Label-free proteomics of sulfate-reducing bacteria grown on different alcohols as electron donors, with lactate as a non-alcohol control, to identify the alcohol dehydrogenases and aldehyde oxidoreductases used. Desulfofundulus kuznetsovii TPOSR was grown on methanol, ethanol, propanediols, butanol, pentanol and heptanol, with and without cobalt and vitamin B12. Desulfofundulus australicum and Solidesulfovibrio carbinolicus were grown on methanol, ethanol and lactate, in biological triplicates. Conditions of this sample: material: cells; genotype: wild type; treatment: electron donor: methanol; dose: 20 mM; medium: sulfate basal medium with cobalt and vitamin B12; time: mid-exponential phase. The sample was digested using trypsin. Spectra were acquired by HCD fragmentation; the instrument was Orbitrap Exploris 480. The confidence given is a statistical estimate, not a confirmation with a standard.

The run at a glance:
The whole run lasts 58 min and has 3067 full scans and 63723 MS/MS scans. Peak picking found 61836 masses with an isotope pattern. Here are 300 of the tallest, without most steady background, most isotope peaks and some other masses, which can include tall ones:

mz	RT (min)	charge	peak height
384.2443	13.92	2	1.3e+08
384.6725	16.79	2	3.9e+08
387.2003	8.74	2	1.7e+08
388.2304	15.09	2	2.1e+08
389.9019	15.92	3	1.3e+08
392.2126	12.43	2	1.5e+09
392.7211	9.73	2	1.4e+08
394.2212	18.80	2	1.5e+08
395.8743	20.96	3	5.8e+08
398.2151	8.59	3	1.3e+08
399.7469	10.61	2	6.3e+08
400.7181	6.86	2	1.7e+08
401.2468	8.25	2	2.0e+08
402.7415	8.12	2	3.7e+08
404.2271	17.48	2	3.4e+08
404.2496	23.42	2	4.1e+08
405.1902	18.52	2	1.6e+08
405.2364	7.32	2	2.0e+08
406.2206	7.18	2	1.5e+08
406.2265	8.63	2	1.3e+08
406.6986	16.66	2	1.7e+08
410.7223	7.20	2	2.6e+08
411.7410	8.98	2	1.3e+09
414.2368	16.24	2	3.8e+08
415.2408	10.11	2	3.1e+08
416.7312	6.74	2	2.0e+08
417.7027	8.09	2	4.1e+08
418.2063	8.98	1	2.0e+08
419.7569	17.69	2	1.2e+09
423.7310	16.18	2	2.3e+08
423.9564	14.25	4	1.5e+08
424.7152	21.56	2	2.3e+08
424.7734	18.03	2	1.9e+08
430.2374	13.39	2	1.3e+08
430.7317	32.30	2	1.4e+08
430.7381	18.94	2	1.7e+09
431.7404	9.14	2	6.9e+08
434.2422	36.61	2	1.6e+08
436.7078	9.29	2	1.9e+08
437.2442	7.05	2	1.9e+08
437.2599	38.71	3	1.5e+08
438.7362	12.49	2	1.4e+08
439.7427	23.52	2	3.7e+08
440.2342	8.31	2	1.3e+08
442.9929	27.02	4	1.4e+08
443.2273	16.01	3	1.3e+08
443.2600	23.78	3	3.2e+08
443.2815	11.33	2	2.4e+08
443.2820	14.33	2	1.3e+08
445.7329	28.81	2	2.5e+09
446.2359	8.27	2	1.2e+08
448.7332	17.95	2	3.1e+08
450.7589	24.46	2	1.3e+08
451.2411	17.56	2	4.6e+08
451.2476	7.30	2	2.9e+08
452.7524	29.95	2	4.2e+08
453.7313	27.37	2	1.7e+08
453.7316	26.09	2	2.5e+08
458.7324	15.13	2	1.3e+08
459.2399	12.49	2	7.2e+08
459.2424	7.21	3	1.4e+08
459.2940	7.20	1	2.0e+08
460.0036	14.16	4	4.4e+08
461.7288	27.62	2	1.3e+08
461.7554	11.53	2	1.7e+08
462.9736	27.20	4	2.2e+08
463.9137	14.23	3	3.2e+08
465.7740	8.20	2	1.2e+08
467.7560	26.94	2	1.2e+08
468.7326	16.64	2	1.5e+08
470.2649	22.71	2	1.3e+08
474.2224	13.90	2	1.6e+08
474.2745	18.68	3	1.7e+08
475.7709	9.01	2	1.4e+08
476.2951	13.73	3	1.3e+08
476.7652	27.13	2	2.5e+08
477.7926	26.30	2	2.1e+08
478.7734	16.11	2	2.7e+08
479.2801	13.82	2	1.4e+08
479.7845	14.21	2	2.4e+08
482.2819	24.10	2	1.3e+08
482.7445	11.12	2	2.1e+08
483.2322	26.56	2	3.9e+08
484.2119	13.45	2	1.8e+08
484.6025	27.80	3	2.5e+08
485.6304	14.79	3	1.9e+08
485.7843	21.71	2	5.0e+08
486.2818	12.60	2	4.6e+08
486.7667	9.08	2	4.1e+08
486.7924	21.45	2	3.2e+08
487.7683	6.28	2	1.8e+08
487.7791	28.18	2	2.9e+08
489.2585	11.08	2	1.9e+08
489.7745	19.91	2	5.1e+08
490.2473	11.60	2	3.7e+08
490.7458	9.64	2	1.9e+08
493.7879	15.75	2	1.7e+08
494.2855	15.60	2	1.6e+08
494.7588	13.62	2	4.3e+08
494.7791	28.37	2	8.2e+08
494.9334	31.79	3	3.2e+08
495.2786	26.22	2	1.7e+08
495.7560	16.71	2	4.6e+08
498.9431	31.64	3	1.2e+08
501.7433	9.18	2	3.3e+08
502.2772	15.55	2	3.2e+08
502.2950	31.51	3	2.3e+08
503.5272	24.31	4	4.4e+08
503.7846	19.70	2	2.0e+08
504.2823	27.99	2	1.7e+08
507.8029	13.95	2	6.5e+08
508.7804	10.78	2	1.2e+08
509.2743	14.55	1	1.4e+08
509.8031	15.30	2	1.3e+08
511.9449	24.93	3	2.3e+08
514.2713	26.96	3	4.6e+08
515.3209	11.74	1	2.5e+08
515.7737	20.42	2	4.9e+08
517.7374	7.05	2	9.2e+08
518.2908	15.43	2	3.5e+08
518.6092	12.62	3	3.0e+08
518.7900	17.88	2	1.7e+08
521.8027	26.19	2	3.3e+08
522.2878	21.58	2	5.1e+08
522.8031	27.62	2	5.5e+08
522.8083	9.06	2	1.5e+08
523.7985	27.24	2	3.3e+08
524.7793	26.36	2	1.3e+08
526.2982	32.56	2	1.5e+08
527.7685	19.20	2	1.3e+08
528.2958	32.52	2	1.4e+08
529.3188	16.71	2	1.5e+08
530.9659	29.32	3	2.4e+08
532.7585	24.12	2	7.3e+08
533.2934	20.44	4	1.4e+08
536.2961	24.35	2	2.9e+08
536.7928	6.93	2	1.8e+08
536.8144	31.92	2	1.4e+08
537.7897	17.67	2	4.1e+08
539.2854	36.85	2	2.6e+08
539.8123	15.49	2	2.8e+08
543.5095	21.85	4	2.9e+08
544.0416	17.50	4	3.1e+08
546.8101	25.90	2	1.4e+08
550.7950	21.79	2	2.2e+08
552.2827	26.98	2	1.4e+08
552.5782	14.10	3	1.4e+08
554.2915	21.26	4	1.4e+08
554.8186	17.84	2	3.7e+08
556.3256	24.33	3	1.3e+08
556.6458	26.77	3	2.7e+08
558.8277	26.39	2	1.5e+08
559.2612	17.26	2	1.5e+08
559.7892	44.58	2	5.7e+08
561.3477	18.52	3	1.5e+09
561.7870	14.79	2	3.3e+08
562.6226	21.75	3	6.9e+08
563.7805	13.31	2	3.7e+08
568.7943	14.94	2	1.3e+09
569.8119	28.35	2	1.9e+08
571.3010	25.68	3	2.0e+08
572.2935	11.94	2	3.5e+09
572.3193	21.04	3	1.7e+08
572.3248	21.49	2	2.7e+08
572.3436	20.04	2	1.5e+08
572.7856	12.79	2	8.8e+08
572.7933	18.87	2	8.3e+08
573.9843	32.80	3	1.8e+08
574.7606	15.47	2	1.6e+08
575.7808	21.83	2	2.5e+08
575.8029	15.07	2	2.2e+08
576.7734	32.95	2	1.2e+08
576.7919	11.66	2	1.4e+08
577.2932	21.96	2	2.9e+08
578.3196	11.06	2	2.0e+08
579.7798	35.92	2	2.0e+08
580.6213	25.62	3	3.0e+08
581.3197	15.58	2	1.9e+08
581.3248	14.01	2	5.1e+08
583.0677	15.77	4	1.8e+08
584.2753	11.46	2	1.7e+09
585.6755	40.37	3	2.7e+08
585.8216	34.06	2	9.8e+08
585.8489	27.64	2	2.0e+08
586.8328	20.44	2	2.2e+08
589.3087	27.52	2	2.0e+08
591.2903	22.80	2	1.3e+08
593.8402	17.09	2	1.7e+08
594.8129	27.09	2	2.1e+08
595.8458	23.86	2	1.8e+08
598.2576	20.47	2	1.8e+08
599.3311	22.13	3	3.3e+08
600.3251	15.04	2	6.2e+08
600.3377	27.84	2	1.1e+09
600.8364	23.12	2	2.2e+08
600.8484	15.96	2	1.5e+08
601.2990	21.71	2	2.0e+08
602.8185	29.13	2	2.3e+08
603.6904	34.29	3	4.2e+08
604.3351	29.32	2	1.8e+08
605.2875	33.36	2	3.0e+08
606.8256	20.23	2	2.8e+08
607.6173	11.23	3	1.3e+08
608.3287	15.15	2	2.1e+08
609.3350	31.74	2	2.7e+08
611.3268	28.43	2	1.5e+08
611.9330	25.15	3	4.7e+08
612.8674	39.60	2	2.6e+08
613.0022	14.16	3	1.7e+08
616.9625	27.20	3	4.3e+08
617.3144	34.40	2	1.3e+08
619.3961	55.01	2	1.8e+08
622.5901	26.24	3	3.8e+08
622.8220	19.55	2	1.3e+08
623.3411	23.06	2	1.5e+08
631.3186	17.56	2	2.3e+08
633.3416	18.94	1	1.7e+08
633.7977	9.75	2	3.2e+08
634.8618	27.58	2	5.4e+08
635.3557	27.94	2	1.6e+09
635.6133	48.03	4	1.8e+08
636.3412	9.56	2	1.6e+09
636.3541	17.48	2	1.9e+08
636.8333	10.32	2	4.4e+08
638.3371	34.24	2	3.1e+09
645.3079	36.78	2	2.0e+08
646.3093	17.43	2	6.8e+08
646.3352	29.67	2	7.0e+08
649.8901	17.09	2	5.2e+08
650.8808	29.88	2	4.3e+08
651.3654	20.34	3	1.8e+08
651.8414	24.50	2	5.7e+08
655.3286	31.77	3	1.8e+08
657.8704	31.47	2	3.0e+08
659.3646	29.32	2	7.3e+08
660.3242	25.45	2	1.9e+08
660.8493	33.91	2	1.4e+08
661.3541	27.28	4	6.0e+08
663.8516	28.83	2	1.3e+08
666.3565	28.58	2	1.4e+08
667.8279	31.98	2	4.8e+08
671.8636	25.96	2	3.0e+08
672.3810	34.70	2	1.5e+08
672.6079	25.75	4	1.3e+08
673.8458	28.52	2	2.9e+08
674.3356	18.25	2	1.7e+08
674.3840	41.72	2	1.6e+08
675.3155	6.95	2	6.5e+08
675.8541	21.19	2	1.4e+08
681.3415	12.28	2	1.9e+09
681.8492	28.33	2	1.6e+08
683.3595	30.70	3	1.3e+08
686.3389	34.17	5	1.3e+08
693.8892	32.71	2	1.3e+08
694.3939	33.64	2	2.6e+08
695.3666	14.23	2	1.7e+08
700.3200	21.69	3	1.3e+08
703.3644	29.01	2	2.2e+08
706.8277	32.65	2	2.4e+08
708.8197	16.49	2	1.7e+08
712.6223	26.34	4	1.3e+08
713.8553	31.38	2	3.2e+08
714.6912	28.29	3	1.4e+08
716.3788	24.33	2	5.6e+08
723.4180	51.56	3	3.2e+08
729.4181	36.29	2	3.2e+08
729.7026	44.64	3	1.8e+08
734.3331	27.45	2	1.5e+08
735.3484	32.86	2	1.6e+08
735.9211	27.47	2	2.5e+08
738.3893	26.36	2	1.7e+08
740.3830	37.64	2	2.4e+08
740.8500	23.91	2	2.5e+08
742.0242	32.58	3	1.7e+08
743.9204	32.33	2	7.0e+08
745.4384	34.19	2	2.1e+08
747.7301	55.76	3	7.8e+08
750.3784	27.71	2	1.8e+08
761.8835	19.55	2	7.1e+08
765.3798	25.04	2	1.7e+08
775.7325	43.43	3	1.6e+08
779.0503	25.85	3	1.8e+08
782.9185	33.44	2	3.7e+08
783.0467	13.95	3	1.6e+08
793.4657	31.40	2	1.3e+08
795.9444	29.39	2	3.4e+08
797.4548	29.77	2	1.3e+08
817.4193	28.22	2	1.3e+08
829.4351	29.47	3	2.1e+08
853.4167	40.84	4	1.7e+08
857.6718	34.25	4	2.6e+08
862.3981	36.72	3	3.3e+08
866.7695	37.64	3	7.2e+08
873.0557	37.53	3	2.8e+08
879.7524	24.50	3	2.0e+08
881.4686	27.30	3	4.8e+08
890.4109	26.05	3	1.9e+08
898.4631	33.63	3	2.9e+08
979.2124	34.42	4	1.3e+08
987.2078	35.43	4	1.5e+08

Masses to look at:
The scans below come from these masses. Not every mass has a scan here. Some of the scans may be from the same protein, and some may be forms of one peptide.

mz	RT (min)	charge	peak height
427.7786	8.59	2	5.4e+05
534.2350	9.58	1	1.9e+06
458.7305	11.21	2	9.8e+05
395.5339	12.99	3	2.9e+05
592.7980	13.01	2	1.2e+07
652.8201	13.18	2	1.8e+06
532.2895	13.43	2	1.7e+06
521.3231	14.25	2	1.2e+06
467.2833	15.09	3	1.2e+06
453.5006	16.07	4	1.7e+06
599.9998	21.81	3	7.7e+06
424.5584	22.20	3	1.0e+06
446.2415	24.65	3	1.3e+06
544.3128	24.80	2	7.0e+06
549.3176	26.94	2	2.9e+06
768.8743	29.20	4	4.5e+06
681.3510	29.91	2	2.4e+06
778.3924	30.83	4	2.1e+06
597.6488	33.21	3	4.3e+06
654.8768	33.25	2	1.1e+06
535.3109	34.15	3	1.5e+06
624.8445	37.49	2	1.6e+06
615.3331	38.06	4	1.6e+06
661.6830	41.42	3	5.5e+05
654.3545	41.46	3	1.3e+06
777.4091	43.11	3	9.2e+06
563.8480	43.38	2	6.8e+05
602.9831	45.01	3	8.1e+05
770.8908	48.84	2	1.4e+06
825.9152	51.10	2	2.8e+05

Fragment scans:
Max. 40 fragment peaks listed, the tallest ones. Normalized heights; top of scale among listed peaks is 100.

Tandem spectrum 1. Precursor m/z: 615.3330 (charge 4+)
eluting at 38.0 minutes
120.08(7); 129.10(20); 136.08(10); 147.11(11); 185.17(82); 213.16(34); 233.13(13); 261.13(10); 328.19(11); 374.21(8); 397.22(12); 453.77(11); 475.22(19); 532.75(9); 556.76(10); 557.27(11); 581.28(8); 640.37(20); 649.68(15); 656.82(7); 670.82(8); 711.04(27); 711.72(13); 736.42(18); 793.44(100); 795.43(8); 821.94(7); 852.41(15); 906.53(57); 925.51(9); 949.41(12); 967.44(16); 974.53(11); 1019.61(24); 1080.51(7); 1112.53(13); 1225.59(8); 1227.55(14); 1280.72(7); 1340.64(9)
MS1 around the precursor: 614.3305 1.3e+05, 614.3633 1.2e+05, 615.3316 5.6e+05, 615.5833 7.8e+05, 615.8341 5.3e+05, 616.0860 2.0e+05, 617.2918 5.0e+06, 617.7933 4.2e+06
Interpretation: VLDPSPHAAFGSPYLIGGWFAKK (prob. 90%)
From: Nitrate ABC transporter substrate-binding protein (C3Y92_19815, A0A4V0YRC9, Solidesulfovibrio carbinolicus)
Peak assignments: y7 = 793.44; a2 = 185.17; y8 = 906.53; b2 = 213.16; y20+++ = 711.04; y9 = 1019.61; y1-H2O = 129.10; y11++ = 640.37; y6 = 736.42; y18+++ = 649.68; internal PY-CO = 233.13; y7++ = 397.22; y1 = 147.11; y8++ = 453.77; b3 = 328.19; immonium Y = 136.08; internal PY = 261.13; internal PHAAFG = 581.28; internal PYL = 374.21; immonium F = 120.08

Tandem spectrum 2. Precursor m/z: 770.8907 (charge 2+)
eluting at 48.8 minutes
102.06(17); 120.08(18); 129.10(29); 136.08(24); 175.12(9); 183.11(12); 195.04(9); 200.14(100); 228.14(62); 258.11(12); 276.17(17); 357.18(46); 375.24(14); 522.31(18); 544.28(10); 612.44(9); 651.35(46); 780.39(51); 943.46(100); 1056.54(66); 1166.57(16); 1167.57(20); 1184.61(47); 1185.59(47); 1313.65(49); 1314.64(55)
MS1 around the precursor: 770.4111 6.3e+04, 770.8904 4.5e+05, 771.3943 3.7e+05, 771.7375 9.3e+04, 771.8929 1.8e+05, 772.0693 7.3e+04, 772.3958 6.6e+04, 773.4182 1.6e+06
Interpretation: NLEQLYEEFVTR (prob. 99%)
From: L-lactate dehydrogenase complex protein LldG (SAMN02745219_00335, A0A1M6B7G7, Desulfofundulus thermosubterraneus)
Peak assignments: y7 = 943.46; a2 = 200.14; y8 = 1056.54; b2 = 228.14; y6 = 780.39; y10 = 1313.65; y9 = 1184.61; y5 = 651.35; b3 = 357.18; immonium Y = 136.08; y9-NH3 = 1167.57; immonium F = 120.08; y4 = 522.31; y2 = 276.17; immonium E = 102.06; y3 = 375.24; internal EQ = 258.11; y1 = 175.12

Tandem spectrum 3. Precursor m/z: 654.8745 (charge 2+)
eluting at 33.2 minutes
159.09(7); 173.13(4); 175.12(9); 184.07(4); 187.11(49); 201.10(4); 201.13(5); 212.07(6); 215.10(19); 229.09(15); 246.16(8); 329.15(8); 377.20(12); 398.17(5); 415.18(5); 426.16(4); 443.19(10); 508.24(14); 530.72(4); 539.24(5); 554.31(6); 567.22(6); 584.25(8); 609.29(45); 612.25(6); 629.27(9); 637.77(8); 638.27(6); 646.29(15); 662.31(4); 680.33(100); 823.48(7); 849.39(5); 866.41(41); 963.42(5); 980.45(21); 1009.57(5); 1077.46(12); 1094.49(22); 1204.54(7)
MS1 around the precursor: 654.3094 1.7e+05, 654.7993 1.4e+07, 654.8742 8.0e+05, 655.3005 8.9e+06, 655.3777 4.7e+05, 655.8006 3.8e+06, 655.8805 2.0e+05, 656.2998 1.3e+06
Interpretation: TVVWGVLPAGPGR (prob. 90%)
From: TIGR03960 family radical SAM protein (C3Y92_12395, A0A4P6I2C5, Solidesulfovibrio carbinolicus)
Peak assignments: y1 = 175.12; immonium W = 159.09; y9 = 823.48; y6 = 554.31; y10 = 1009.57; b2 = 201.13; a2 = 173.13
Likely co-fragmented peptide: DVNNWATMMAR, charge 2, m/z 654.80; its peaks: b2 = 215.10; y2 = 246.16; b3 = 329.15; y3 = 377.20; b4 = 443.19; y4 = 508.24; y5 = 609.29; b5 = 629.27; y6 = 680.33; y7 = 866.41; y8 = 980.45; y9 = 1094.49

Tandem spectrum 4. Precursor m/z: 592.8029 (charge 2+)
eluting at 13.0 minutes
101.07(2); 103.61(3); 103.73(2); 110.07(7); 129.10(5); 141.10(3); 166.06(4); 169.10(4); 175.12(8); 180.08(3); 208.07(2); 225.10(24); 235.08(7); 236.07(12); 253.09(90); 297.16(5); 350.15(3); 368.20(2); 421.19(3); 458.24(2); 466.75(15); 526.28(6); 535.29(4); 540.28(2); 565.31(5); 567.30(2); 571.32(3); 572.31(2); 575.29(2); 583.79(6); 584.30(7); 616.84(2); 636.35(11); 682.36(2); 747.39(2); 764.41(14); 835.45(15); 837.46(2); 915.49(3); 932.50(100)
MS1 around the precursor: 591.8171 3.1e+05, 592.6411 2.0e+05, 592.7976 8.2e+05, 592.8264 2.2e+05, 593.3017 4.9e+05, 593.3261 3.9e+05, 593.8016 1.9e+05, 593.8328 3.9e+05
Interpretation: DHPAQATAFAR (prob. 90%)
From: Nitrate ABC transporter substrate-binding protein (C3Y92_19815, A0A4V0YRC9, Solidesulfovibrio carbinolicus)
Peak assignments: y9 = 932.50; b2 = 253.09; a2 = 225.10; y8 = 835.45; y9++ = 466.75; y7 = 764.41; y6 = 636.35; y1 = 175.12; precursor-H2O++ iso1 = 584.30; immonium H = 110.07; b2-H2O = 235.08; precursor-H2O++ = 583.79; y10-H2O++ = 526.28; y5 = 565.31; internal PAQ = 297.16; internal PA = 169.10; y10++ = 535.29; internal PA-CO = 141.10; b3 = 350.15; b4 = 421.19; y7-NH3 = 747.39; immonium Q = 101.07; internal PAQATA = 540.28; internal PAQA = 368.20; y9-NH3++ = 458.24

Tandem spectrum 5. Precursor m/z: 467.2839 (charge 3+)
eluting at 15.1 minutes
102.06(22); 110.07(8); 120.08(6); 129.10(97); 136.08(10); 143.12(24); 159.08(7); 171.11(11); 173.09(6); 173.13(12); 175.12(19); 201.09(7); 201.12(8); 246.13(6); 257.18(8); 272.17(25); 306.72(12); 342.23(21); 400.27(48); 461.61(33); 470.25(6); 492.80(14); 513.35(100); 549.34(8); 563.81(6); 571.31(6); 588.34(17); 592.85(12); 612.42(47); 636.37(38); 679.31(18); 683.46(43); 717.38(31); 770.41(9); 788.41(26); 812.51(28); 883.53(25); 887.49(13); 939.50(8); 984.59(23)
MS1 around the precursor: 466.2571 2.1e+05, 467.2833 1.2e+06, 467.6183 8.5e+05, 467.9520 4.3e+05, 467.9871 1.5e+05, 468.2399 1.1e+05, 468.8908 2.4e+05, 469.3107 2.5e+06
Interpretation: KSSLTAEAVIKPR (prob. 99%)
From: TIGR03960 family radical SAM protein (C3Y92_12395, A0A4P6I2C5, Solidesulfovibrio carbinolicus)
Peak assignments: y4 = 513.35; y3 = 400.27; y5 = 612.42; y6 = 683.46; y12++ = 636.37; precursor-NH3+++ = 461.61; b7 = 717.38; y7 = 812.51; b8 = 788.41; y2 = 272.17; y8 = 883.53; internal AV-CO = 143.12; y9 = 984.59; immonium E = 102.06; y6++ = 342.23; y1 = 175.12; b6 = 588.34; y9++ = 492.80; b9 = 887.49; y11++ = 592.85; y5++ = 306.72; internal SL-CO = 173.13; internal AV = 171.11; b8-H2O = 770.41; internal SL = 201.12; y10++ = 549.34; y4++ = 257.18; internal AE = 201.09; b6-NH3 = 571.31; internal TA = 173.09

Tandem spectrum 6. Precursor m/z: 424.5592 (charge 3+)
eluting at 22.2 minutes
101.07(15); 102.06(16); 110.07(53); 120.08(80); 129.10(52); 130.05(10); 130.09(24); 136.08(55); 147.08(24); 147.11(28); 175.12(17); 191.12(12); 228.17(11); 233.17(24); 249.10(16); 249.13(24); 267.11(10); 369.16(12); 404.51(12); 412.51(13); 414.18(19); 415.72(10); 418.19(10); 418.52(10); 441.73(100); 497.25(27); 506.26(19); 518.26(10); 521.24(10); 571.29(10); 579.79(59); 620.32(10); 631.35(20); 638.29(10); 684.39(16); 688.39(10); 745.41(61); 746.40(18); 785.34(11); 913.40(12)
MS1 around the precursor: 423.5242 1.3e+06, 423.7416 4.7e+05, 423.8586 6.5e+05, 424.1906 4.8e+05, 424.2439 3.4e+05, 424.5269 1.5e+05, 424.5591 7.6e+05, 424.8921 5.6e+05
Interpretation: LFEHGWQQVK (prob. 99%)
From: TIGR03960 family radical SAM protein (C3Y92_12395, A0A4P6I2C5, Solidesulfovibrio carbinolicus)
Peak assignments: y7++ = 441.73; immonium F = 120.08; y6 = 745.41; y9++ = 579.79; immonium H = 110.07; y1-H2O = 129.10; y1 = 147.11; y8-H2O++ = 497.25; a2 = 233.17; y1-NH3 = 130.09; y8++ = 506.26; internal FEH = 414.18; immonium E = 102.06; immonium Q = 101.07; y2-H2O = 228.17; y5 = 688.39; internal EH = 267.11

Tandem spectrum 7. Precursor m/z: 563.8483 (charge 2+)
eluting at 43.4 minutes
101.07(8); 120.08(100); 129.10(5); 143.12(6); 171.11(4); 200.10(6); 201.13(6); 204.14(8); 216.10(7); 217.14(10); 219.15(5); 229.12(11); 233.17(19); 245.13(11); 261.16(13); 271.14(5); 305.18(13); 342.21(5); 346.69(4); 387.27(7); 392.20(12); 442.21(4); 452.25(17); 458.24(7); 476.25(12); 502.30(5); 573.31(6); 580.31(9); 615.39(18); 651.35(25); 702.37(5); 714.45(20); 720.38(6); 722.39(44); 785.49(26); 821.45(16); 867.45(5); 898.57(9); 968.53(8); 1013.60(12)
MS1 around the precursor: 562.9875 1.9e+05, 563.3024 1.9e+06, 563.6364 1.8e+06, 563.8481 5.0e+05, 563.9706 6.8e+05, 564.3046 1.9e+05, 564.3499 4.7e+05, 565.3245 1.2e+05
Interpretation: IDIAVLDVLR (prob. 99%)
From: PHP domain-containing protein (C3Y92_02830, A0A4P6HY53, Solidesulfovibrio carbinolicus)
Peak assignments: y7 = 785.49; y6 = 714.45; y5 = 615.39; y9 = 1013.60; b2 = 229.12; y8 = 898.57; y3 = 387.27; a2 = 201.13; b3 = 342.21; y4 = 502.30
Likely co-fragmented peptide: FLSQPFFVAAQFTGK, charge 3, m/z 563.30; its peaks: y2 = 204.14; b2 = 261.16; y3 = 305.18; y4 = 452.25; b4 = 476.25; b5 = 573.31; y5 = 580.31; y6 = 651.35; b6 = 720.38; y7 = 722.39; y8 = 821.45; y9 = 968.53

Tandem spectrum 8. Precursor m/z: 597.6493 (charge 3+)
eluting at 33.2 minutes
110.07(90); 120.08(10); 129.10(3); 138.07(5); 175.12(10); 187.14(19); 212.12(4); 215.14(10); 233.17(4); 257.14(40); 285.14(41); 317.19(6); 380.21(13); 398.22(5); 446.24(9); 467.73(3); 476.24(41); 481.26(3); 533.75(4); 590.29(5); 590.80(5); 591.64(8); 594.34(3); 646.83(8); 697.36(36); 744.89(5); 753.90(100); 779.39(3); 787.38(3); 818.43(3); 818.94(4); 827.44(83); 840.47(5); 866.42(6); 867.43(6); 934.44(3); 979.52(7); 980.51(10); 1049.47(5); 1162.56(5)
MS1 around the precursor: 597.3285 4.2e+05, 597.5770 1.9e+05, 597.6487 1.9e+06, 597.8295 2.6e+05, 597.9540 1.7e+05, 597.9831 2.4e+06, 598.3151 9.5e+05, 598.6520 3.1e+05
Interpretation: HFLTILDFSRDEAAR (prob. 99%)
From: Ornithine carbamoyltransferase (argF, A0A4P6HMU3, Solidesulfovibrio carbinolicus)
Peak assignments: y13++ = 753.90; immonium H = 110.07; y14++ = 827.44; y8++ = 476.24; b2 = 285.14; a2 = 257.14; y12++ = 697.36; internal LT-CO = 187.14; b3-H2O = 380.21; y1 = 175.12; internal LT = 215.14; immonium F = 120.08; y4 = 446.24; precursor-H2O+++ = 591.64; y11++ = 646.83; y3 = 317.19; y10-NH3 = 1162.56; y9-NH3 = 1049.47; y13-H2O++ = 744.89; b7 = 840.47; b3 = 398.22; y10++ iso1 = 590.80; y10++ = 590.29; y9++ = 533.75; y14-H2O++ iso1 = 818.94; y7-NH3 = 787.38; b5-H2O = 594.34; y8-NH3++ = 467.73; y14-H2O++ = 818.43; b4-H2O = 481.26; y8-NH3 = 934.44

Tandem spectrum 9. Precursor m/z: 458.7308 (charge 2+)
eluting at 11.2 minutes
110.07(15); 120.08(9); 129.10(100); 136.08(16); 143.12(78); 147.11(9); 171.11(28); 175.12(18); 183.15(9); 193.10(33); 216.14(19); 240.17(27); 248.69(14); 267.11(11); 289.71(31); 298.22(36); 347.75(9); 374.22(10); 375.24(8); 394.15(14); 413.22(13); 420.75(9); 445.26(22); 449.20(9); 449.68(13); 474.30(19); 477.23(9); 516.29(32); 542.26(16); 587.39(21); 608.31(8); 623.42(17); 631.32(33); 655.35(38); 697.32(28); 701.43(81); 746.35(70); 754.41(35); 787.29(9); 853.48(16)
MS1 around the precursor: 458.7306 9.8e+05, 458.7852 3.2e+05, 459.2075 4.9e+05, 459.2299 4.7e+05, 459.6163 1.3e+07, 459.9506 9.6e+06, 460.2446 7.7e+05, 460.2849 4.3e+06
Interpretation: GLDDAAAQR (prob. 99%)
From: PHP domain-containing protein (C3Y92_02830, A0A4P6HY53, Solidesulfovibrio carbinolicus)
Peak assignments: a2 = 143.12; y7 = 746.35; y6 = 631.32; y5 = 516.29; b2 = 171.11; y4 = 445.26; y1 = 175.12; y3 = 374.22
Likely co-fragmented peptide: KGKPIVVLEHEK, charge 3, m/z 459.62; its peaks: y1 = 147.11; y3 = 413.22; y4 = 542.26; b6 = 623.42; y5 = 655.35; y6 = 754.41; y7 = 853.48

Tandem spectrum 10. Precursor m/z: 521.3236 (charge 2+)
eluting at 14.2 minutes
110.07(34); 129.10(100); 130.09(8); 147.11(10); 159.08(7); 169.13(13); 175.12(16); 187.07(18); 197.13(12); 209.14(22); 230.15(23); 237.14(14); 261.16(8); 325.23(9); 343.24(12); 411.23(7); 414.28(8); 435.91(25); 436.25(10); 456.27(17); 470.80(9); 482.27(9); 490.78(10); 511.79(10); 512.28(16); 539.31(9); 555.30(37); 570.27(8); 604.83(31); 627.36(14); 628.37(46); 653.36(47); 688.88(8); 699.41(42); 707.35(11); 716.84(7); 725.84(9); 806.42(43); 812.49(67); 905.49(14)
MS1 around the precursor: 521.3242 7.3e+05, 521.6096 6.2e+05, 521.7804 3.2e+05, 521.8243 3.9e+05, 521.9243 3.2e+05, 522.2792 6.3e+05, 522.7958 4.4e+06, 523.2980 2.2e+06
Interpretation: TKLAPELAAK (prob. 99%)
From: Nitrate ABC transporter substrate-binding protein (C3Y92_19815, A0A4V0YRC9, Solidesulfovibrio carbinolicus)
Peak assignments: y1-H2O = 129.10; y8 = 812.49; y6 = 628.37; y7 = 699.41; b2 = 230.15; b3 = 343.24; y1 = 147.11; y9++ = 470.80; b3-H2O = 325.23; internal PELAA = 482.27; y1-NH3 = 130.09; b4 = 414.28; internal LAPE = 411.23

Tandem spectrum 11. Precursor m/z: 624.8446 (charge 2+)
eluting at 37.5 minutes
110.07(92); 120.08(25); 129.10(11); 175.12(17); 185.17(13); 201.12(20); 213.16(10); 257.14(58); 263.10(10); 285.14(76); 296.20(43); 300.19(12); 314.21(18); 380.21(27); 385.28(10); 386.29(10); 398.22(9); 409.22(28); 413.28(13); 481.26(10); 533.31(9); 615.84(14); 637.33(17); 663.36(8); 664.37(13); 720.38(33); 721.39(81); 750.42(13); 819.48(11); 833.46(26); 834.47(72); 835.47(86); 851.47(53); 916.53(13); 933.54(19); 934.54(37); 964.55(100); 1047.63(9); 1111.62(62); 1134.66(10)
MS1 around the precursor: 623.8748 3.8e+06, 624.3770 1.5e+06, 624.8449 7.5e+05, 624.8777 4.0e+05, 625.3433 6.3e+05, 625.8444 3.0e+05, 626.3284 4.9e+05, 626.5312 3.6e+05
Relative to scan 8, the neutral mass is about 542.25 Da lighter. Shared peaks include that scan's b2, b3 and y1.
Interpretation: HFLTILDFSR (prob. 99%)
From: Ornithine carbamoyltransferase (argF, A0A4P6HMU3, Solidesulfovibrio carbinolicus)
Peak assignments: y8 = 964.55; immonium H = 110.07; b2 = 285.14; y9 = 1111.62; a2 = 257.14; y7 = 851.47; y3 = 409.22; b3-H2O = 380.21; y7-H2O = 833.46; immonium F = 120.08; y1 = 175.12; y5 = 637.33; precursor-H2O++ = 615.84; y6 = 750.42; b4-H2O = 481.26; internal DF = 263.10; b3 = 398.22
Likely co-fragmented peptide: ISLVIGGGNIFR, charge 2, m/z 623.37; its peaks: b2 = 201.12; b3 = 314.21; b4 = 413.28; y6 = 663.36; y7 = 720.38

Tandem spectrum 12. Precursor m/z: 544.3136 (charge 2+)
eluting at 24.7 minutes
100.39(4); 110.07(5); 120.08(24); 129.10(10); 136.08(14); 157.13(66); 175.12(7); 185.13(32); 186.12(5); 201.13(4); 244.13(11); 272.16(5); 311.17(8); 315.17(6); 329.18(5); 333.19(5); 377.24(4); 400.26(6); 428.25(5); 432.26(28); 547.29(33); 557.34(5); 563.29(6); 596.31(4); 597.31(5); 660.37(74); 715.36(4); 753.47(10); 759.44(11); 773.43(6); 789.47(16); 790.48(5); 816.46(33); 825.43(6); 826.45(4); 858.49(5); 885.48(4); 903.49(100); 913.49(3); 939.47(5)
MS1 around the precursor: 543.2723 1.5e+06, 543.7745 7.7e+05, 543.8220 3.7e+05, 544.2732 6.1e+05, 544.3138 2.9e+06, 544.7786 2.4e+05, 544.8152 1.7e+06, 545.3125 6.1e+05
Interpretation: ALSGVIDVSAR (prob. 99%)
From: Nitrate ABC transporter substrate-binding protein (C3Y92_19815, A0A4V0YRC9, Solidesulfovibrio carbinolicus)
Peak assignments: y9 = 903.49; y6 = 660.37; a2 = 157.13; y8 = 816.46; y5 = 547.29; b2 = 185.13; y4 = 432.26; y7 = 759.44; internal SGV = 244.13; b4-H2O = 311.17; y1 = 175.12; a5 = 400.26; y3 = 333.19; b5 = 428.25; b4 = 329.18; b3 = 272.16; y9-H2O = 885.48; internal LS = 201.13

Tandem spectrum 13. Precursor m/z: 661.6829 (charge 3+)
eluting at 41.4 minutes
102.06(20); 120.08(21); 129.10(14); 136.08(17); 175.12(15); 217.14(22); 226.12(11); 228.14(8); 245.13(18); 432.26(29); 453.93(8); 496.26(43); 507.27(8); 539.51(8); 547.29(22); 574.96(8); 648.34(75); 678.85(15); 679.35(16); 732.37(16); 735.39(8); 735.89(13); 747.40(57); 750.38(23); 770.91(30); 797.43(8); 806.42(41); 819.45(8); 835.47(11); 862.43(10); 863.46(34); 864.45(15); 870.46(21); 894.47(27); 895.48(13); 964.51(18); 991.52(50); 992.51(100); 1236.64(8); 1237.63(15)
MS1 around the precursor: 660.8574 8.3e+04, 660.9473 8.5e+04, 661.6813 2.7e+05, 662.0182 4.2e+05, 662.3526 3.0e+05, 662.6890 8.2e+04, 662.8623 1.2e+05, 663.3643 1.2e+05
Interpretation: none found

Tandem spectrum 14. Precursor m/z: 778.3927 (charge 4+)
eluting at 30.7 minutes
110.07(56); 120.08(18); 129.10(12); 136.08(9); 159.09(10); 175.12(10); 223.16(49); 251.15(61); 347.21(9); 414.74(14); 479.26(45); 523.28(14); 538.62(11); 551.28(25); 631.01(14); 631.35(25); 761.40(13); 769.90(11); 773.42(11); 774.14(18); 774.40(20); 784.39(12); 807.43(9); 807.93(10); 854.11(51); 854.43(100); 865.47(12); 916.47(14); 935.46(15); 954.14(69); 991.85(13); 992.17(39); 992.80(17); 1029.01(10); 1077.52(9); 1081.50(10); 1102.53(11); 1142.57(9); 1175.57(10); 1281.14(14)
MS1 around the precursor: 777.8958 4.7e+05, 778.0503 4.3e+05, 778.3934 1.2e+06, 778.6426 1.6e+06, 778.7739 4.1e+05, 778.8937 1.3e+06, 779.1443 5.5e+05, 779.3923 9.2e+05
Interpretation: HLGGWPIFMTQNDSQLGRDEPIRDTAR (prob. 90%)
From: Ornithine carbamoyltransferase (argF, A0A4P6HMU3, Solidesulfovibrio carbinolicus)
Peak assignments: y25+++ = 954.14; b2 = 251.15; immonium H = 110.07; a2 = 223.16; y8++ = 479.26; b5 = 551.28; immonium F = 120.08; a5 = 523.28; y7++ = 414.74; y14+++ = 538.62; immonium W = 159.09; y1 = 175.12; y14++ iso1 = 807.93; y20++ = 1175.57; b19++ = 1077.52; y3 = 347.21; y14++ = 807.43

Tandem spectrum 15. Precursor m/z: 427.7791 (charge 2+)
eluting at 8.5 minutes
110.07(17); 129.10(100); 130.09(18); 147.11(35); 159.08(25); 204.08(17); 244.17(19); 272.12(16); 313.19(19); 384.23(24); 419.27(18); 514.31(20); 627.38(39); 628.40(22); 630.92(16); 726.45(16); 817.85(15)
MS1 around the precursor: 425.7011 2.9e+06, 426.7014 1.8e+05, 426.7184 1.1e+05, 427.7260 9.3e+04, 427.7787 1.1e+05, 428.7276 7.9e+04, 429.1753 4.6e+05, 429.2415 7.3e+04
Interpretation: KVLAQAPK (prob. 99%)
From: TIGR03960 family radical SAM protein (C3Y92_12395, A0A4P6I2C5, Solidesulfovibrio carbinolicus)
Peak assignments: y1-H2O = 129.10; y6 = 627.38; y1 = 147.11; internal LAQ = 313.19; y2 = 244.17; y1-NH3 = 130.09; precursor-NH3++ = 419.27; y7 = 726.45

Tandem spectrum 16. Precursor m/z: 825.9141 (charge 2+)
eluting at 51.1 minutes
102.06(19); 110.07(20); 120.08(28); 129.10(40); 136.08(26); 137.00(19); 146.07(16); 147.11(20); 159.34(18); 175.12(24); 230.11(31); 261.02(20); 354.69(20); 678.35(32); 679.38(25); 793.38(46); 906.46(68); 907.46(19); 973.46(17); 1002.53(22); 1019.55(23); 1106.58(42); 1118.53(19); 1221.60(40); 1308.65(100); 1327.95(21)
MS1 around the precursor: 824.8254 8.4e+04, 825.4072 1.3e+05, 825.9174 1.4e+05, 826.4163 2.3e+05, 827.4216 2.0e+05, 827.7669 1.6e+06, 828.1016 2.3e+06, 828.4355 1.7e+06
Interpretation: AGTLSDSILDMMAGIR (prob. 99%)
From: TIGR03960 family radical SAM protein (C3Y92_12395, A0A4P6I2C5, Solidesulfovibrio carbinolicus)
Peak assignments: y12 = 1308.65; y8 = 906.46; y7 = 793.38; y10 = 1106.58; y11 = 1221.60; y6 = 678.35; b3 = 230.11; y1 = 175.12; y9 = 1019.55; y9-NH3 = 1002.53

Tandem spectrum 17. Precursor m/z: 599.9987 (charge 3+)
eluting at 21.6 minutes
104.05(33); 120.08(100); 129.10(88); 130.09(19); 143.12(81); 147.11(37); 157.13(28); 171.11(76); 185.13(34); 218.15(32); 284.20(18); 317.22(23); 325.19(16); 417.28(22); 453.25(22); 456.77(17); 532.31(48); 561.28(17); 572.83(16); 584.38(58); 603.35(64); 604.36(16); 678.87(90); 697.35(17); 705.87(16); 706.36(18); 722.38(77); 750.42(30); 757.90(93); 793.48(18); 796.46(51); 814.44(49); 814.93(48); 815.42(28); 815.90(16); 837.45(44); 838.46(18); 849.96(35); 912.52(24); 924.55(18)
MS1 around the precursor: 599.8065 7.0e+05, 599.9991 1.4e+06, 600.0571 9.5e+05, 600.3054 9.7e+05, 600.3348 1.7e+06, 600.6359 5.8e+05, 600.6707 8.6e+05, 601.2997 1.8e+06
Interpretation: VAIASPDGYKPDPAVVAK (prob. 99%)
From: Ornithine carbamoyltransferase (argF, A0A4P6HMU3, Solidesulfovibrio carbinolicus)
Peak assignments: y15++ = 757.90; y13++ = 678.87; y1-H2O = 129.10; a2 = 143.12; y14++ = 722.38; b2 = 171.11; y6 = 584.38; y8 = 796.46; y16++ = 814.44; y1 = 147.11; y17++ = 849.96; internal AI = 185.13; y2 = 218.15; internal AI-CO = 157.13; y3 = 317.22; y1-NH3 = 130.09; b3 = 284.20

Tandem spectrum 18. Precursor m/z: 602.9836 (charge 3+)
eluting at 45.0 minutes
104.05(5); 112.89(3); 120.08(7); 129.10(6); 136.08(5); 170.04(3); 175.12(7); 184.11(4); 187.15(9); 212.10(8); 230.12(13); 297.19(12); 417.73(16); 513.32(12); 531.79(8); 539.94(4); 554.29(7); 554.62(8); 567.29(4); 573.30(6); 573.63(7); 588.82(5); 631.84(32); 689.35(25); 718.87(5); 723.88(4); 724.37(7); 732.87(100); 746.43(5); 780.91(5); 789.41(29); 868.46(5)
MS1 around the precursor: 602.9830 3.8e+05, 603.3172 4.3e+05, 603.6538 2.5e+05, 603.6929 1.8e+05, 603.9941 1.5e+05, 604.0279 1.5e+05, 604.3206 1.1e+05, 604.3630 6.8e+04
Interpretation: AGTLSDSILDMMAGIRR (prob. 99%)
From: TIGR03960 family radical SAM protein (C3Y92_12395, A0A4P6I2C5, Solidesulfovibrio carbinolicus)
Peak assignments: y13++ = 732.87; y11++ = 631.84; y14++ = 789.41; y12++ = 689.35; y7++ = 417.73; b3 = 230.12; b3-H2O = 212.10; y9++ = 531.79; y1 = 175.12; y13-NH3++ = 724.37; y16++ = 868.46; immonium M = 104.05; y14-NH3++ = 780.91; y13-H2O++ = 723.88

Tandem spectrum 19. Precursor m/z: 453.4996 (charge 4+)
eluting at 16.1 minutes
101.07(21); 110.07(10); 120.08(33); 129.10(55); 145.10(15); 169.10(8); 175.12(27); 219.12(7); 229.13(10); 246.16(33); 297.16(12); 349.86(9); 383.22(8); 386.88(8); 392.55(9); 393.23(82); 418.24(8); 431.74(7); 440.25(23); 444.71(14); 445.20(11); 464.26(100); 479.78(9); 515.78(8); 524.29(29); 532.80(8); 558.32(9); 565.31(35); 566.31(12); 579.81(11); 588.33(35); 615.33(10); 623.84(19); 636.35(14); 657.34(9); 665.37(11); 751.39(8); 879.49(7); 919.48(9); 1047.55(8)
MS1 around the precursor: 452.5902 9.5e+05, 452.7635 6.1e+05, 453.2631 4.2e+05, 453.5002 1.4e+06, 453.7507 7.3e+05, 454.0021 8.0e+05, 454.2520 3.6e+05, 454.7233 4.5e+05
Compared with scan 4, this peptide measures about 626.38 Da heavier. Recurring here: that scan's y1, y5 and y6. Moved by the same mass: that scan's b2 to 879.49 (b7 here).
Interpretation: KAWIKDHPAQATAFAR (prob. 99%)
From: Nitrate ABC transporter substrate-binding protein (C3Y92_19815, A0A4V0YRC9, Solidesulfovibrio carbinolicus)
Peak assignments: y4 = 464.26; y3 = 393.23; b10++ = 588.33; y5 = 565.31; y2 = 246.16; immonium F = 120.08; b9++ = 524.29; y1 = 175.12; b7++ = 440.25; immonium Q = 101.07; b11++ = 623.84; y6 = 636.35; internal PAQ = 297.16; b12-H2O++ = 665.37; b10-NH3++ = 579.81; immonium H = 110.07; y2-NH3 = 229.13; b11-NH3++ = 615.33; b9+++ = 349.86; b10+++ = 392.55; b9-NH3++ = 515.78; internal PA = 169.10; b7 = 879.49; internal AF = 219.12; b7-NH3++ = 431.74

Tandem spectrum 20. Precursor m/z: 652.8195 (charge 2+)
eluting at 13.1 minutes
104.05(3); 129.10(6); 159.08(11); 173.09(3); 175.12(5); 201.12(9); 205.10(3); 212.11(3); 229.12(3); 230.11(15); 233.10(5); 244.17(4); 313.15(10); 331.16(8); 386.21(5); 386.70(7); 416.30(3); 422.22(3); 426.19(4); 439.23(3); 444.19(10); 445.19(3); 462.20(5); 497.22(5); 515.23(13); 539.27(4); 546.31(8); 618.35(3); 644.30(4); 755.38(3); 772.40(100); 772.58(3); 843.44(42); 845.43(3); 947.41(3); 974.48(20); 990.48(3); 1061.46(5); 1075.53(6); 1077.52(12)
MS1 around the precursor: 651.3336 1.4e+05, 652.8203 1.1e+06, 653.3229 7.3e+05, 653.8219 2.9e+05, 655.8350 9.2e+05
Interpretation: TGATMAPEAATQR (prob. 99%)
From: TIGR03960 family radical SAM protein (C3Y92_12395, A0A4P6I2C5, Solidesulfovibrio carbinolicus)
Peak assignments: y7 = 772.40; y8 = 843.44; y9 = 974.48; b3 = 230.11; b6-H2O = 515.23; b2 = 159.08; b5-H2O = 444.19; b4-H2O = 313.15; y5 = 546.31; b4 = 331.16; y7++ = 386.70; y10 = 1075.53; b5 = 462.20; internal TM = 233.10; y1 = 175.12; precursor-NH3++ = 644.30; b3-H2O = 212.11; immonium M = 104.05; y8++ = 422.22; internal AT = 173.09; y7-NH3 = 755.38; internal TM-CO = 205.10

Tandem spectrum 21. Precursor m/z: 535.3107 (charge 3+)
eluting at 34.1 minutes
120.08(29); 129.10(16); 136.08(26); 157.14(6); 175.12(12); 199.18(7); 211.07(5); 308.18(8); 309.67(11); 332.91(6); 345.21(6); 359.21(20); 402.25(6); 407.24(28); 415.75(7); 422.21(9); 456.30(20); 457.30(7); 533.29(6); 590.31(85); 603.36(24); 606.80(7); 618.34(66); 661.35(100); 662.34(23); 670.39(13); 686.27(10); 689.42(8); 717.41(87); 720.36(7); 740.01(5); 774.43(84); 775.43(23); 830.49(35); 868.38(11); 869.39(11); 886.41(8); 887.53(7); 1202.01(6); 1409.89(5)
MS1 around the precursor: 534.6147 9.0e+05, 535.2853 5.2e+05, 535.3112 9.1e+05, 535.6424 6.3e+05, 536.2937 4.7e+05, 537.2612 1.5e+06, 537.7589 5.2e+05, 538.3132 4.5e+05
Interpretation: LHGVPNVLLAGMNIR (prob. 99%)
From: YkgJ family cysteine cluster protein (C3Y92_16405, A0A4P6HNA4, Solidesulfovibrio carbinolicus)
Peak assignments: y6 = 661.35; b7 = 717.41; y5 = 590.31; y7 = 774.43; b6 = 618.34; b8 = 830.49; b4 = 407.24; b7++ = 359.21; y1 = 175.12; b6++ = 309.67; a7 = 689.42; b3 = 308.18; y8 = 887.53; b8++ = 415.75; y3 = 402.25; y4 = 533.29

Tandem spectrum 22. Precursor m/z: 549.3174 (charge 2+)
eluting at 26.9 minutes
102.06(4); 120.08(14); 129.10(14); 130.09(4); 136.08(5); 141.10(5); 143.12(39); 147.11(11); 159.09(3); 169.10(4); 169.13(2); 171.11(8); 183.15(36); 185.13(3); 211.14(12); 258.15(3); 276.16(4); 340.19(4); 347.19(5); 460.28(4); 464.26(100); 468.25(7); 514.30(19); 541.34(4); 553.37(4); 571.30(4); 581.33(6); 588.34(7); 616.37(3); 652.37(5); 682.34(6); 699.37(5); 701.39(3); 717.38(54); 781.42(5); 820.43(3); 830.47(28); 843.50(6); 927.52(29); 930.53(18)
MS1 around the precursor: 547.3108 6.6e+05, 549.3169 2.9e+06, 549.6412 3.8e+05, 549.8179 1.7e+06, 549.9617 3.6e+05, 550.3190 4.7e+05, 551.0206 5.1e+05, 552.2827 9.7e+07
Interpretation: GIPIEQLAEK (prob. 99%)
From: Citrate synthase (gltA, A0A4P6HLZ2, Solidesulfovibrio carbinolicus)
Peak assignments: y8++ = 464.26; y6 = 717.38; a2 = 143.12; internal IP-CO = 183.15; y8 = 927.52; y7 = 830.47; y1-H2O = 129.10; internal IP = 211.14; y1 = 147.11; b2 = 171.11; y5 = 588.34; internal PIEQ = 468.25; internal PIEQL = 581.33; internal PIEQLA = 652.37; y6-H2O = 699.37; y3 = 347.19; y4 = 460.28; immonium E = 102.06; y1-NH3 = 130.09; internal PIE = 340.19; y2 = 276.16; y2-H2O = 258.15; internal LA = 185.13

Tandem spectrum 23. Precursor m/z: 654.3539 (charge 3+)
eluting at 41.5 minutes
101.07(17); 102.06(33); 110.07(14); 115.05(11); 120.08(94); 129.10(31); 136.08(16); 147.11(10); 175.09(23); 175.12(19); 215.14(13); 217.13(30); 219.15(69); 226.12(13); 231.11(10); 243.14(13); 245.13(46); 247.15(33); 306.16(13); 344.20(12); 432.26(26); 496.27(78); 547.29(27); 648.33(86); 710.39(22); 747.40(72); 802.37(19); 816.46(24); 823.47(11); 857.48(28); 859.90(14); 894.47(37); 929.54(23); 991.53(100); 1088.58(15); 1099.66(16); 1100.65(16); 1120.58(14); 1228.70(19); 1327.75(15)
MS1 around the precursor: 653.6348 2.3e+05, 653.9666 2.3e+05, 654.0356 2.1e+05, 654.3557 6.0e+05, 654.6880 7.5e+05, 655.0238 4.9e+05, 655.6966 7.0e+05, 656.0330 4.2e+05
Interpretation: GSVQAALTLEPFVTDAVSR (prob. 90%)
From: Nitrate ABC transporter substrate-binding protein (C3Y92_19815, A0A4V0YRC9, Solidesulfovibrio carbinolicus)
Peak assignments: y9 = 991.53; immonium F = 120.08; y6 = 648.33; y9++ = 496.27; y7 = 747.40; internal FV-CO = 219.15; y2-NH3 = 245.13; y8 = 894.47; internal FV = 247.15; immonium E = 102.06; y5 = 547.29; y4 = 432.26; b8-H2O = 710.39; y1 = 175.12; immonium Q = 101.07; y10 = 1120.58; internal LE = 243.14; internal LT = 215.14; b3-H2O = 226.12; y3-NH3 = 344.20; b9-H2O = 823.47

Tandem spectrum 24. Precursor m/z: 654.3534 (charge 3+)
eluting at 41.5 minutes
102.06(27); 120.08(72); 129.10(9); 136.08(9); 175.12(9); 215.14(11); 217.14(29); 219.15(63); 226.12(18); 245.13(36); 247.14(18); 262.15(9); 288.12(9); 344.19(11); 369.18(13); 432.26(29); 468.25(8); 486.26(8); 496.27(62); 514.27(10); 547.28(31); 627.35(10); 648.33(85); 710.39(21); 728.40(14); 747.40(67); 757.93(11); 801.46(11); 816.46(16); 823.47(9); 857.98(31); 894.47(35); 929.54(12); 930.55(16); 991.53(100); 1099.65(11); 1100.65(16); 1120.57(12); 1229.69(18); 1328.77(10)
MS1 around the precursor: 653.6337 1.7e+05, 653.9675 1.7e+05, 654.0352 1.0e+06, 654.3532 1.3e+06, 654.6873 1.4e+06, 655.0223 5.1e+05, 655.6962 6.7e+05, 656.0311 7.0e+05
The same precursor as scan 23 and at about the same time. Shared peaks include that scan's y4, y5, y6, y7, y8, y9, y9++ and y10.
Interpretation: GSVQAALTLEPFVTDAVSR (prob. 99%)
From: Nitrate ABC transporter substrate-binding protein (C3Y92_19815, A0A4V0YRC9, Solidesulfovibrio carbinolicus)
Peak assignments: y9 = 991.53; y6 = 648.33; immonium F = 120.08; y7 = 747.40; internal FV-CO = 219.15; y9++ = 496.27; internal PF = 245.13; y8 = 894.47; y5 = 547.28; internal PF-CO = 217.14; y4 = 432.26; immonium E = 102.06; b8-H2O = 710.39; b3-H2O = 226.12; internal FV = 247.14; b8 = 728.40; y10 = 1120.57; y3-NH3 = 344.19; internal LT = 215.14; b7 = 627.35; b6 = 514.27; y1 = 175.12; b9-H2O = 823.47; y2 = 262.15; internal TDA = 288.12

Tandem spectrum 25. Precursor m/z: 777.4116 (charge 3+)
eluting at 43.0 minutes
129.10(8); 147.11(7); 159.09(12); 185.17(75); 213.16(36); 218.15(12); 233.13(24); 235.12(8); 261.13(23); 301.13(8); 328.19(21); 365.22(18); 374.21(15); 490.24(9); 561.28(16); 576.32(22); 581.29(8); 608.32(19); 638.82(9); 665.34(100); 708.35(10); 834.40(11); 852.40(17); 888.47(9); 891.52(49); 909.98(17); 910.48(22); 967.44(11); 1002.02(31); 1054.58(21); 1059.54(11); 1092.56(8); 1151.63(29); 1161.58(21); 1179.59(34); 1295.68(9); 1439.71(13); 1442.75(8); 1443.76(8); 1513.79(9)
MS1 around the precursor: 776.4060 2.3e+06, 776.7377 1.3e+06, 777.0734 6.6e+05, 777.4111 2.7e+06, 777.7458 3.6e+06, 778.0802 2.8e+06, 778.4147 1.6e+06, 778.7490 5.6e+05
Relative to scan 1, the neutral mass is about 128.09 Da lighter. Recurring here: scan 1's b2, b3 and y1. Moved by the same mass, divided by the ion's charge: scan 1's y6 to 608.32 (y5 here), y7 to 665.34 (y6 here), y9 to 891.52 (y8 here), y11++ to 576.32 (y10++ here).
Interpretation: VLDPSPHAAFGSPYLIGGWFAK (prob. 99%)
From: Nitrate ABC transporter substrate-binding protein (C3Y92_19815, A0A4V0YRC9, Solidesulfovibrio carbinolicus)
Peak assignments: y6 = 665.34; a2 = 185.17; y8 = 891.52; b2 = 213.16; b12 = 1179.59; y19++ = 1002.02; y10 = 1151.63; internal PY-CO = 233.13; internal PY = 261.13; y17++ iso1 = 910.48; y10++ = 576.32; b3 = 328.19; b12-H2O = 1161.58; y9 = 1054.58; y5 = 608.32; y3 = 365.22; y17++ = 909.98; internal PSPHAA = 561.28; internal PYL = 374.21; b14 = 1439.71; immonium W = 159.09; y2 = 218.15; b9 = 888.47; y12 = 1295.68; y14 = 1513.79; internal PSPHA = 490.24; b13++ = 638.82; b12-H2O++ = 581.29; internal GGW = 301.13; internal PH = 235.12; y1-H2O = 129.10; y13 = 1442.75; b11 = 1092.56; y1 = 147.11

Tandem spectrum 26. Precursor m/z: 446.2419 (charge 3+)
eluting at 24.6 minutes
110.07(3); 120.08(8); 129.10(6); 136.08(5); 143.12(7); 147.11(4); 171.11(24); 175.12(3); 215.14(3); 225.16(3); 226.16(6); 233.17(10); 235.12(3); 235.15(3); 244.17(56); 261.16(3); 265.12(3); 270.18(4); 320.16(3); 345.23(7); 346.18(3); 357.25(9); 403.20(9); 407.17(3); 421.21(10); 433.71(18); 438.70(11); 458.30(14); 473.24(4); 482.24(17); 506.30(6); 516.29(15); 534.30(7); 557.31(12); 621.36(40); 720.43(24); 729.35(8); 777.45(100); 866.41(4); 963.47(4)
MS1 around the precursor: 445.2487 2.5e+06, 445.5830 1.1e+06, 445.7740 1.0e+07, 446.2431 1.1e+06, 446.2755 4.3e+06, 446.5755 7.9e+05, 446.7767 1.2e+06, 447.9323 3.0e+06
Interpretation: IFLPHGDPDGLR (prob. 99%)
From: DUF4357 domain-containing protein (C3Y92_08520, A0A4P6I0L5, Solidesulfovibrio carbinolicus)
Peak assignments: y8++ = 433.71; y9++ = 482.24; y5 = 557.31; a2 = 233.17; immonium F = 120.08; y7 = 729.35; y3 = 345.23; y9 = 963.47; y9-H2O++ = 473.24; y8 = 866.41; internal PHGD = 407.17; b2 = 261.16; immonium H = 110.07; y1 = 175.12
Likely co-fragmented peptide: IGVYTLPK, charge 2, m/z 445.77; its peaks: y1 = 147.11; b2 = 171.11; y2 = 244.17; b3 = 270.18; y3 = 357.25; y4 = 458.30; y5 = 621.36; y6 = 720.43; y7 = 777.45

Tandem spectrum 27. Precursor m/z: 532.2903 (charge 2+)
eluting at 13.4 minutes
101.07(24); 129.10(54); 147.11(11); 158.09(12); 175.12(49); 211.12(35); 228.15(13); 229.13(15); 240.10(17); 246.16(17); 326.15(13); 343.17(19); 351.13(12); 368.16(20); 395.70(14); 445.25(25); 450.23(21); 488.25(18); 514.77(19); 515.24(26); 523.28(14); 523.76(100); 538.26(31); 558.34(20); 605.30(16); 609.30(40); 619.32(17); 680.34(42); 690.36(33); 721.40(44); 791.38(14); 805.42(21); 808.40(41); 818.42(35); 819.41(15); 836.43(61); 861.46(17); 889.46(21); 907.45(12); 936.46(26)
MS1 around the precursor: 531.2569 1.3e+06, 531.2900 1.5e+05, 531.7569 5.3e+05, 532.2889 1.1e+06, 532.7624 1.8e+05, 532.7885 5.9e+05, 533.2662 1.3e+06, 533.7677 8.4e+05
Interpretation: ARDYLAQAR (prob. 99%)
From: YkgJ family cysteine cluster protein (C3Y92_16405, A0A4P6HNA4, Solidesulfovibrio carbinolicus)
Peak assignments: y7 = 836.43; y1 = 175.12; y6 = 721.40; b7 = 818.42; b2-NH3 = 211.12; b6 = 690.36; y4 = 445.25; immonium Q = 101.07; b8 = 889.46; y5 = 558.34; b3 = 343.17; y8-NH3++ = 488.25; a8 = 861.46; b5 = 619.32; y2 = 246.16; y7-NH3 = 819.41; y2-NH3 = 229.13; precursor-H2O++ = 523.28; b2 = 228.15; b3-NH3 = 326.15; y1-NH3 = 158.09

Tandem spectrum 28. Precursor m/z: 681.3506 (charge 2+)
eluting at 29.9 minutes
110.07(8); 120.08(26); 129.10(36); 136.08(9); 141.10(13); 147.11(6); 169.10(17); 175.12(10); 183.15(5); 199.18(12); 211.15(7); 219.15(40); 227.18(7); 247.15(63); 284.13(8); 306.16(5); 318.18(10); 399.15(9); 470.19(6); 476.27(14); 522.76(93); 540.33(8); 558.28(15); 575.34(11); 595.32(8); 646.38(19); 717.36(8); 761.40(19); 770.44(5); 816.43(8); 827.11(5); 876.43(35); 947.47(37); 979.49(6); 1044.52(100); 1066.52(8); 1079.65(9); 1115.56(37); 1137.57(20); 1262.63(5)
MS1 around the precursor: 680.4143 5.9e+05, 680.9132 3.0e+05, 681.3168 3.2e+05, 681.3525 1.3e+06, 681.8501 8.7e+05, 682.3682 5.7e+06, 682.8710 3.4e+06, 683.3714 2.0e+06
Interpretation: VFAPADDAVAVMR (prob. 99%)
From: TIGR03960 family radical SAM protein (C3Y92_12395, A0A4P6I2C5, Solidesulfovibrio carbinolicus)
Peak assignments: y10 = 1044.52; y10++ = 522.76; b2 = 247.15; a2 = 219.15; y9 = 947.47; y11 = 1115.56; y8 = 876.43; immonium F = 120.08; y7 = 761.40; y6 = 646.38; internal AP = 169.10; y11++ = 558.28; y4 = 476.27; internal AP-CO = 141.10; y5 = 575.34; y1 = 175.12; b3 = 318.18; internal PADD = 399.15; internal PAD = 284.13; internal PADDA = 470.19; y2 = 306.16; y12 = 1262.63

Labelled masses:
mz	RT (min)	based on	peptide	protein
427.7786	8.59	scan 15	KVLAQAPK	TIGR03960 family radical SAM protein (A0A4P6I2C5)
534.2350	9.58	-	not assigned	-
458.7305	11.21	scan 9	GLDDAAAQR	PHP domain-containing protein (A0A4P6HY53)
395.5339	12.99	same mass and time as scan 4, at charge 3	DHPAQATAFAR	Nitrate ABC transporter substrate-binding protein (A0A4V0YRC9)
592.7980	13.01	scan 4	DHPAQATAFAR	Nitrate ABC transporter substrate-binding protein (A0A4V0YRC9)
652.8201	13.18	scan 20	TGATMAPEAATQR	TIGR03960 family radical SAM protein (A0A4P6I2C5)
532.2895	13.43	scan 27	ARDYLAQAR	YkgJ family cysteine cluster protein (A0A4P6HNA4)
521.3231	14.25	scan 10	TKLAPELAAK	Nitrate ABC transporter substrate-binding protein (A0A4V0YRC9)
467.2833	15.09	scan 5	KSSLTAEAVIKPR	TIGR03960 family radical SAM protein (A0A4P6I2C5)
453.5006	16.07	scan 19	KAWIKDHPAQATAFAR	Nitrate ABC transporter substrate-binding protein (A0A4V0YRC9)
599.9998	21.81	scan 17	VAIASPDGYKPDPAVVAK	argF
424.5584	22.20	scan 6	LFEHGWQQVK	TIGR03960 family radical SAM protein (A0A4P6I2C5)
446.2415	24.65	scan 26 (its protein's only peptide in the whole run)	IFLPHGDPDGLR	DUF4357 domain-containing protein (A0A4P6I0L5) (rests on one peptide)
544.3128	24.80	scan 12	ALSGVIDVSAR	Nitrate ABC transporter substrate-binding protein (A0A4V0YRC9)
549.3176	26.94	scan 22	GIPIEQLAEK	gltA
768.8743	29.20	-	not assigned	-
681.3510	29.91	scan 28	VFAPADDAVAVMR	TIGR03960 family radical SAM protein (A0A4P6I2C5)
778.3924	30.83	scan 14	HLGGWPIFMTQNDSQLGRDEPIRDTAR	argF
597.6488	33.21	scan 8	HFLTILDFSRDEAAR	argF
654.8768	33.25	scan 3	TVVWGVLPAGPGR	TIGR03960 family radical SAM protein (A0A4P6I2C5)
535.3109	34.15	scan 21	LHGVPNVLLAGMNIR	YkgJ family cysteine cluster protein (A0A4P6HNA4)
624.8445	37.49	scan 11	HFLTILDFSR	argF
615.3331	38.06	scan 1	VLDPSPHAAFGSPYLIGGWFAKK	Nitrate ABC transporter substrate-binding protein (A0A4V0YRC9)
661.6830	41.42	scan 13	not assigned	-
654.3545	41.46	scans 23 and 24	GSVQAALTLEPFVTDAVSR	Nitrate ABC transporter substrate-binding protein (A0A4V0YRC9)
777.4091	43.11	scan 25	VLDPSPHAAFGSPYLIGGWFAK	Nitrate ABC transporter substrate-binding protein (A0A4V0YRC9)
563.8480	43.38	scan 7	IDIAVLDVLR	PHP domain-containing protein (A0A4P6HY53)
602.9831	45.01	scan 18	AGTLSDSILDMMAGIRR	TIGR03960 family radical SAM protein (A0A4P6I2C5)
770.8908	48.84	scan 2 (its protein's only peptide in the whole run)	NLEQLYEEFVTR	L-lactate dehydrogenase complex protein LldG (A0A1M6B7G7) (rests on one peptide)
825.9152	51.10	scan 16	AGTLSDSILDMMAGIR	TIGR03960 family radical SAM protein (A0A4P6I2C5)

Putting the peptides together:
- Scans 1, 4, 10, 12, 19, 23, 24 and 25: 7 peptides of Nitrate ABC transporter substrate-binding protein (C3Y92_19815, A0A4V0YRC9, Solidesulfovibrio carbinolicus). These scans cover residues 178-196, 201-238, 262-271 and 285-295 of its 314 residues.
- Scans 3, 5, 6, 15, 16, 18, 20 and 28: 8 peptides of TIGR03960 family radical SAM protein (C3Y92_12395, A0A4P6I2C5, Solidesulfovibrio carbinolicus). These scans cover residues 68-80, 337-366, 387-396, 420-427, 597-609 and 789-801 of its 849 residues.
- Scans 7 and 9: 2 peptides of PHP domain-containing protein (C3Y92_02830, A0A4P6HY53, Solidesulfovibrio carbinolicus). These scans cover residues 266-275 and 292-300 of its 300 residues.
- Scans 8, 11, 14 and 17: 4 peptides of Ornithine carbamoyltransferase (argF, A0A4P6HMU3, Solidesulfovibrio carbinolicus). These scans cover residues 4-18, 62-88 and 174-191 of its 302 residues.
- Scans 21 and 27: 2 peptides of YkgJ family cysteine cluster protein (C3Y92_16405, A0A4P6HNA4, Solidesulfovibrio carbinolicus). These scans cover residues 81-89 and 122-136 of its 202 residues.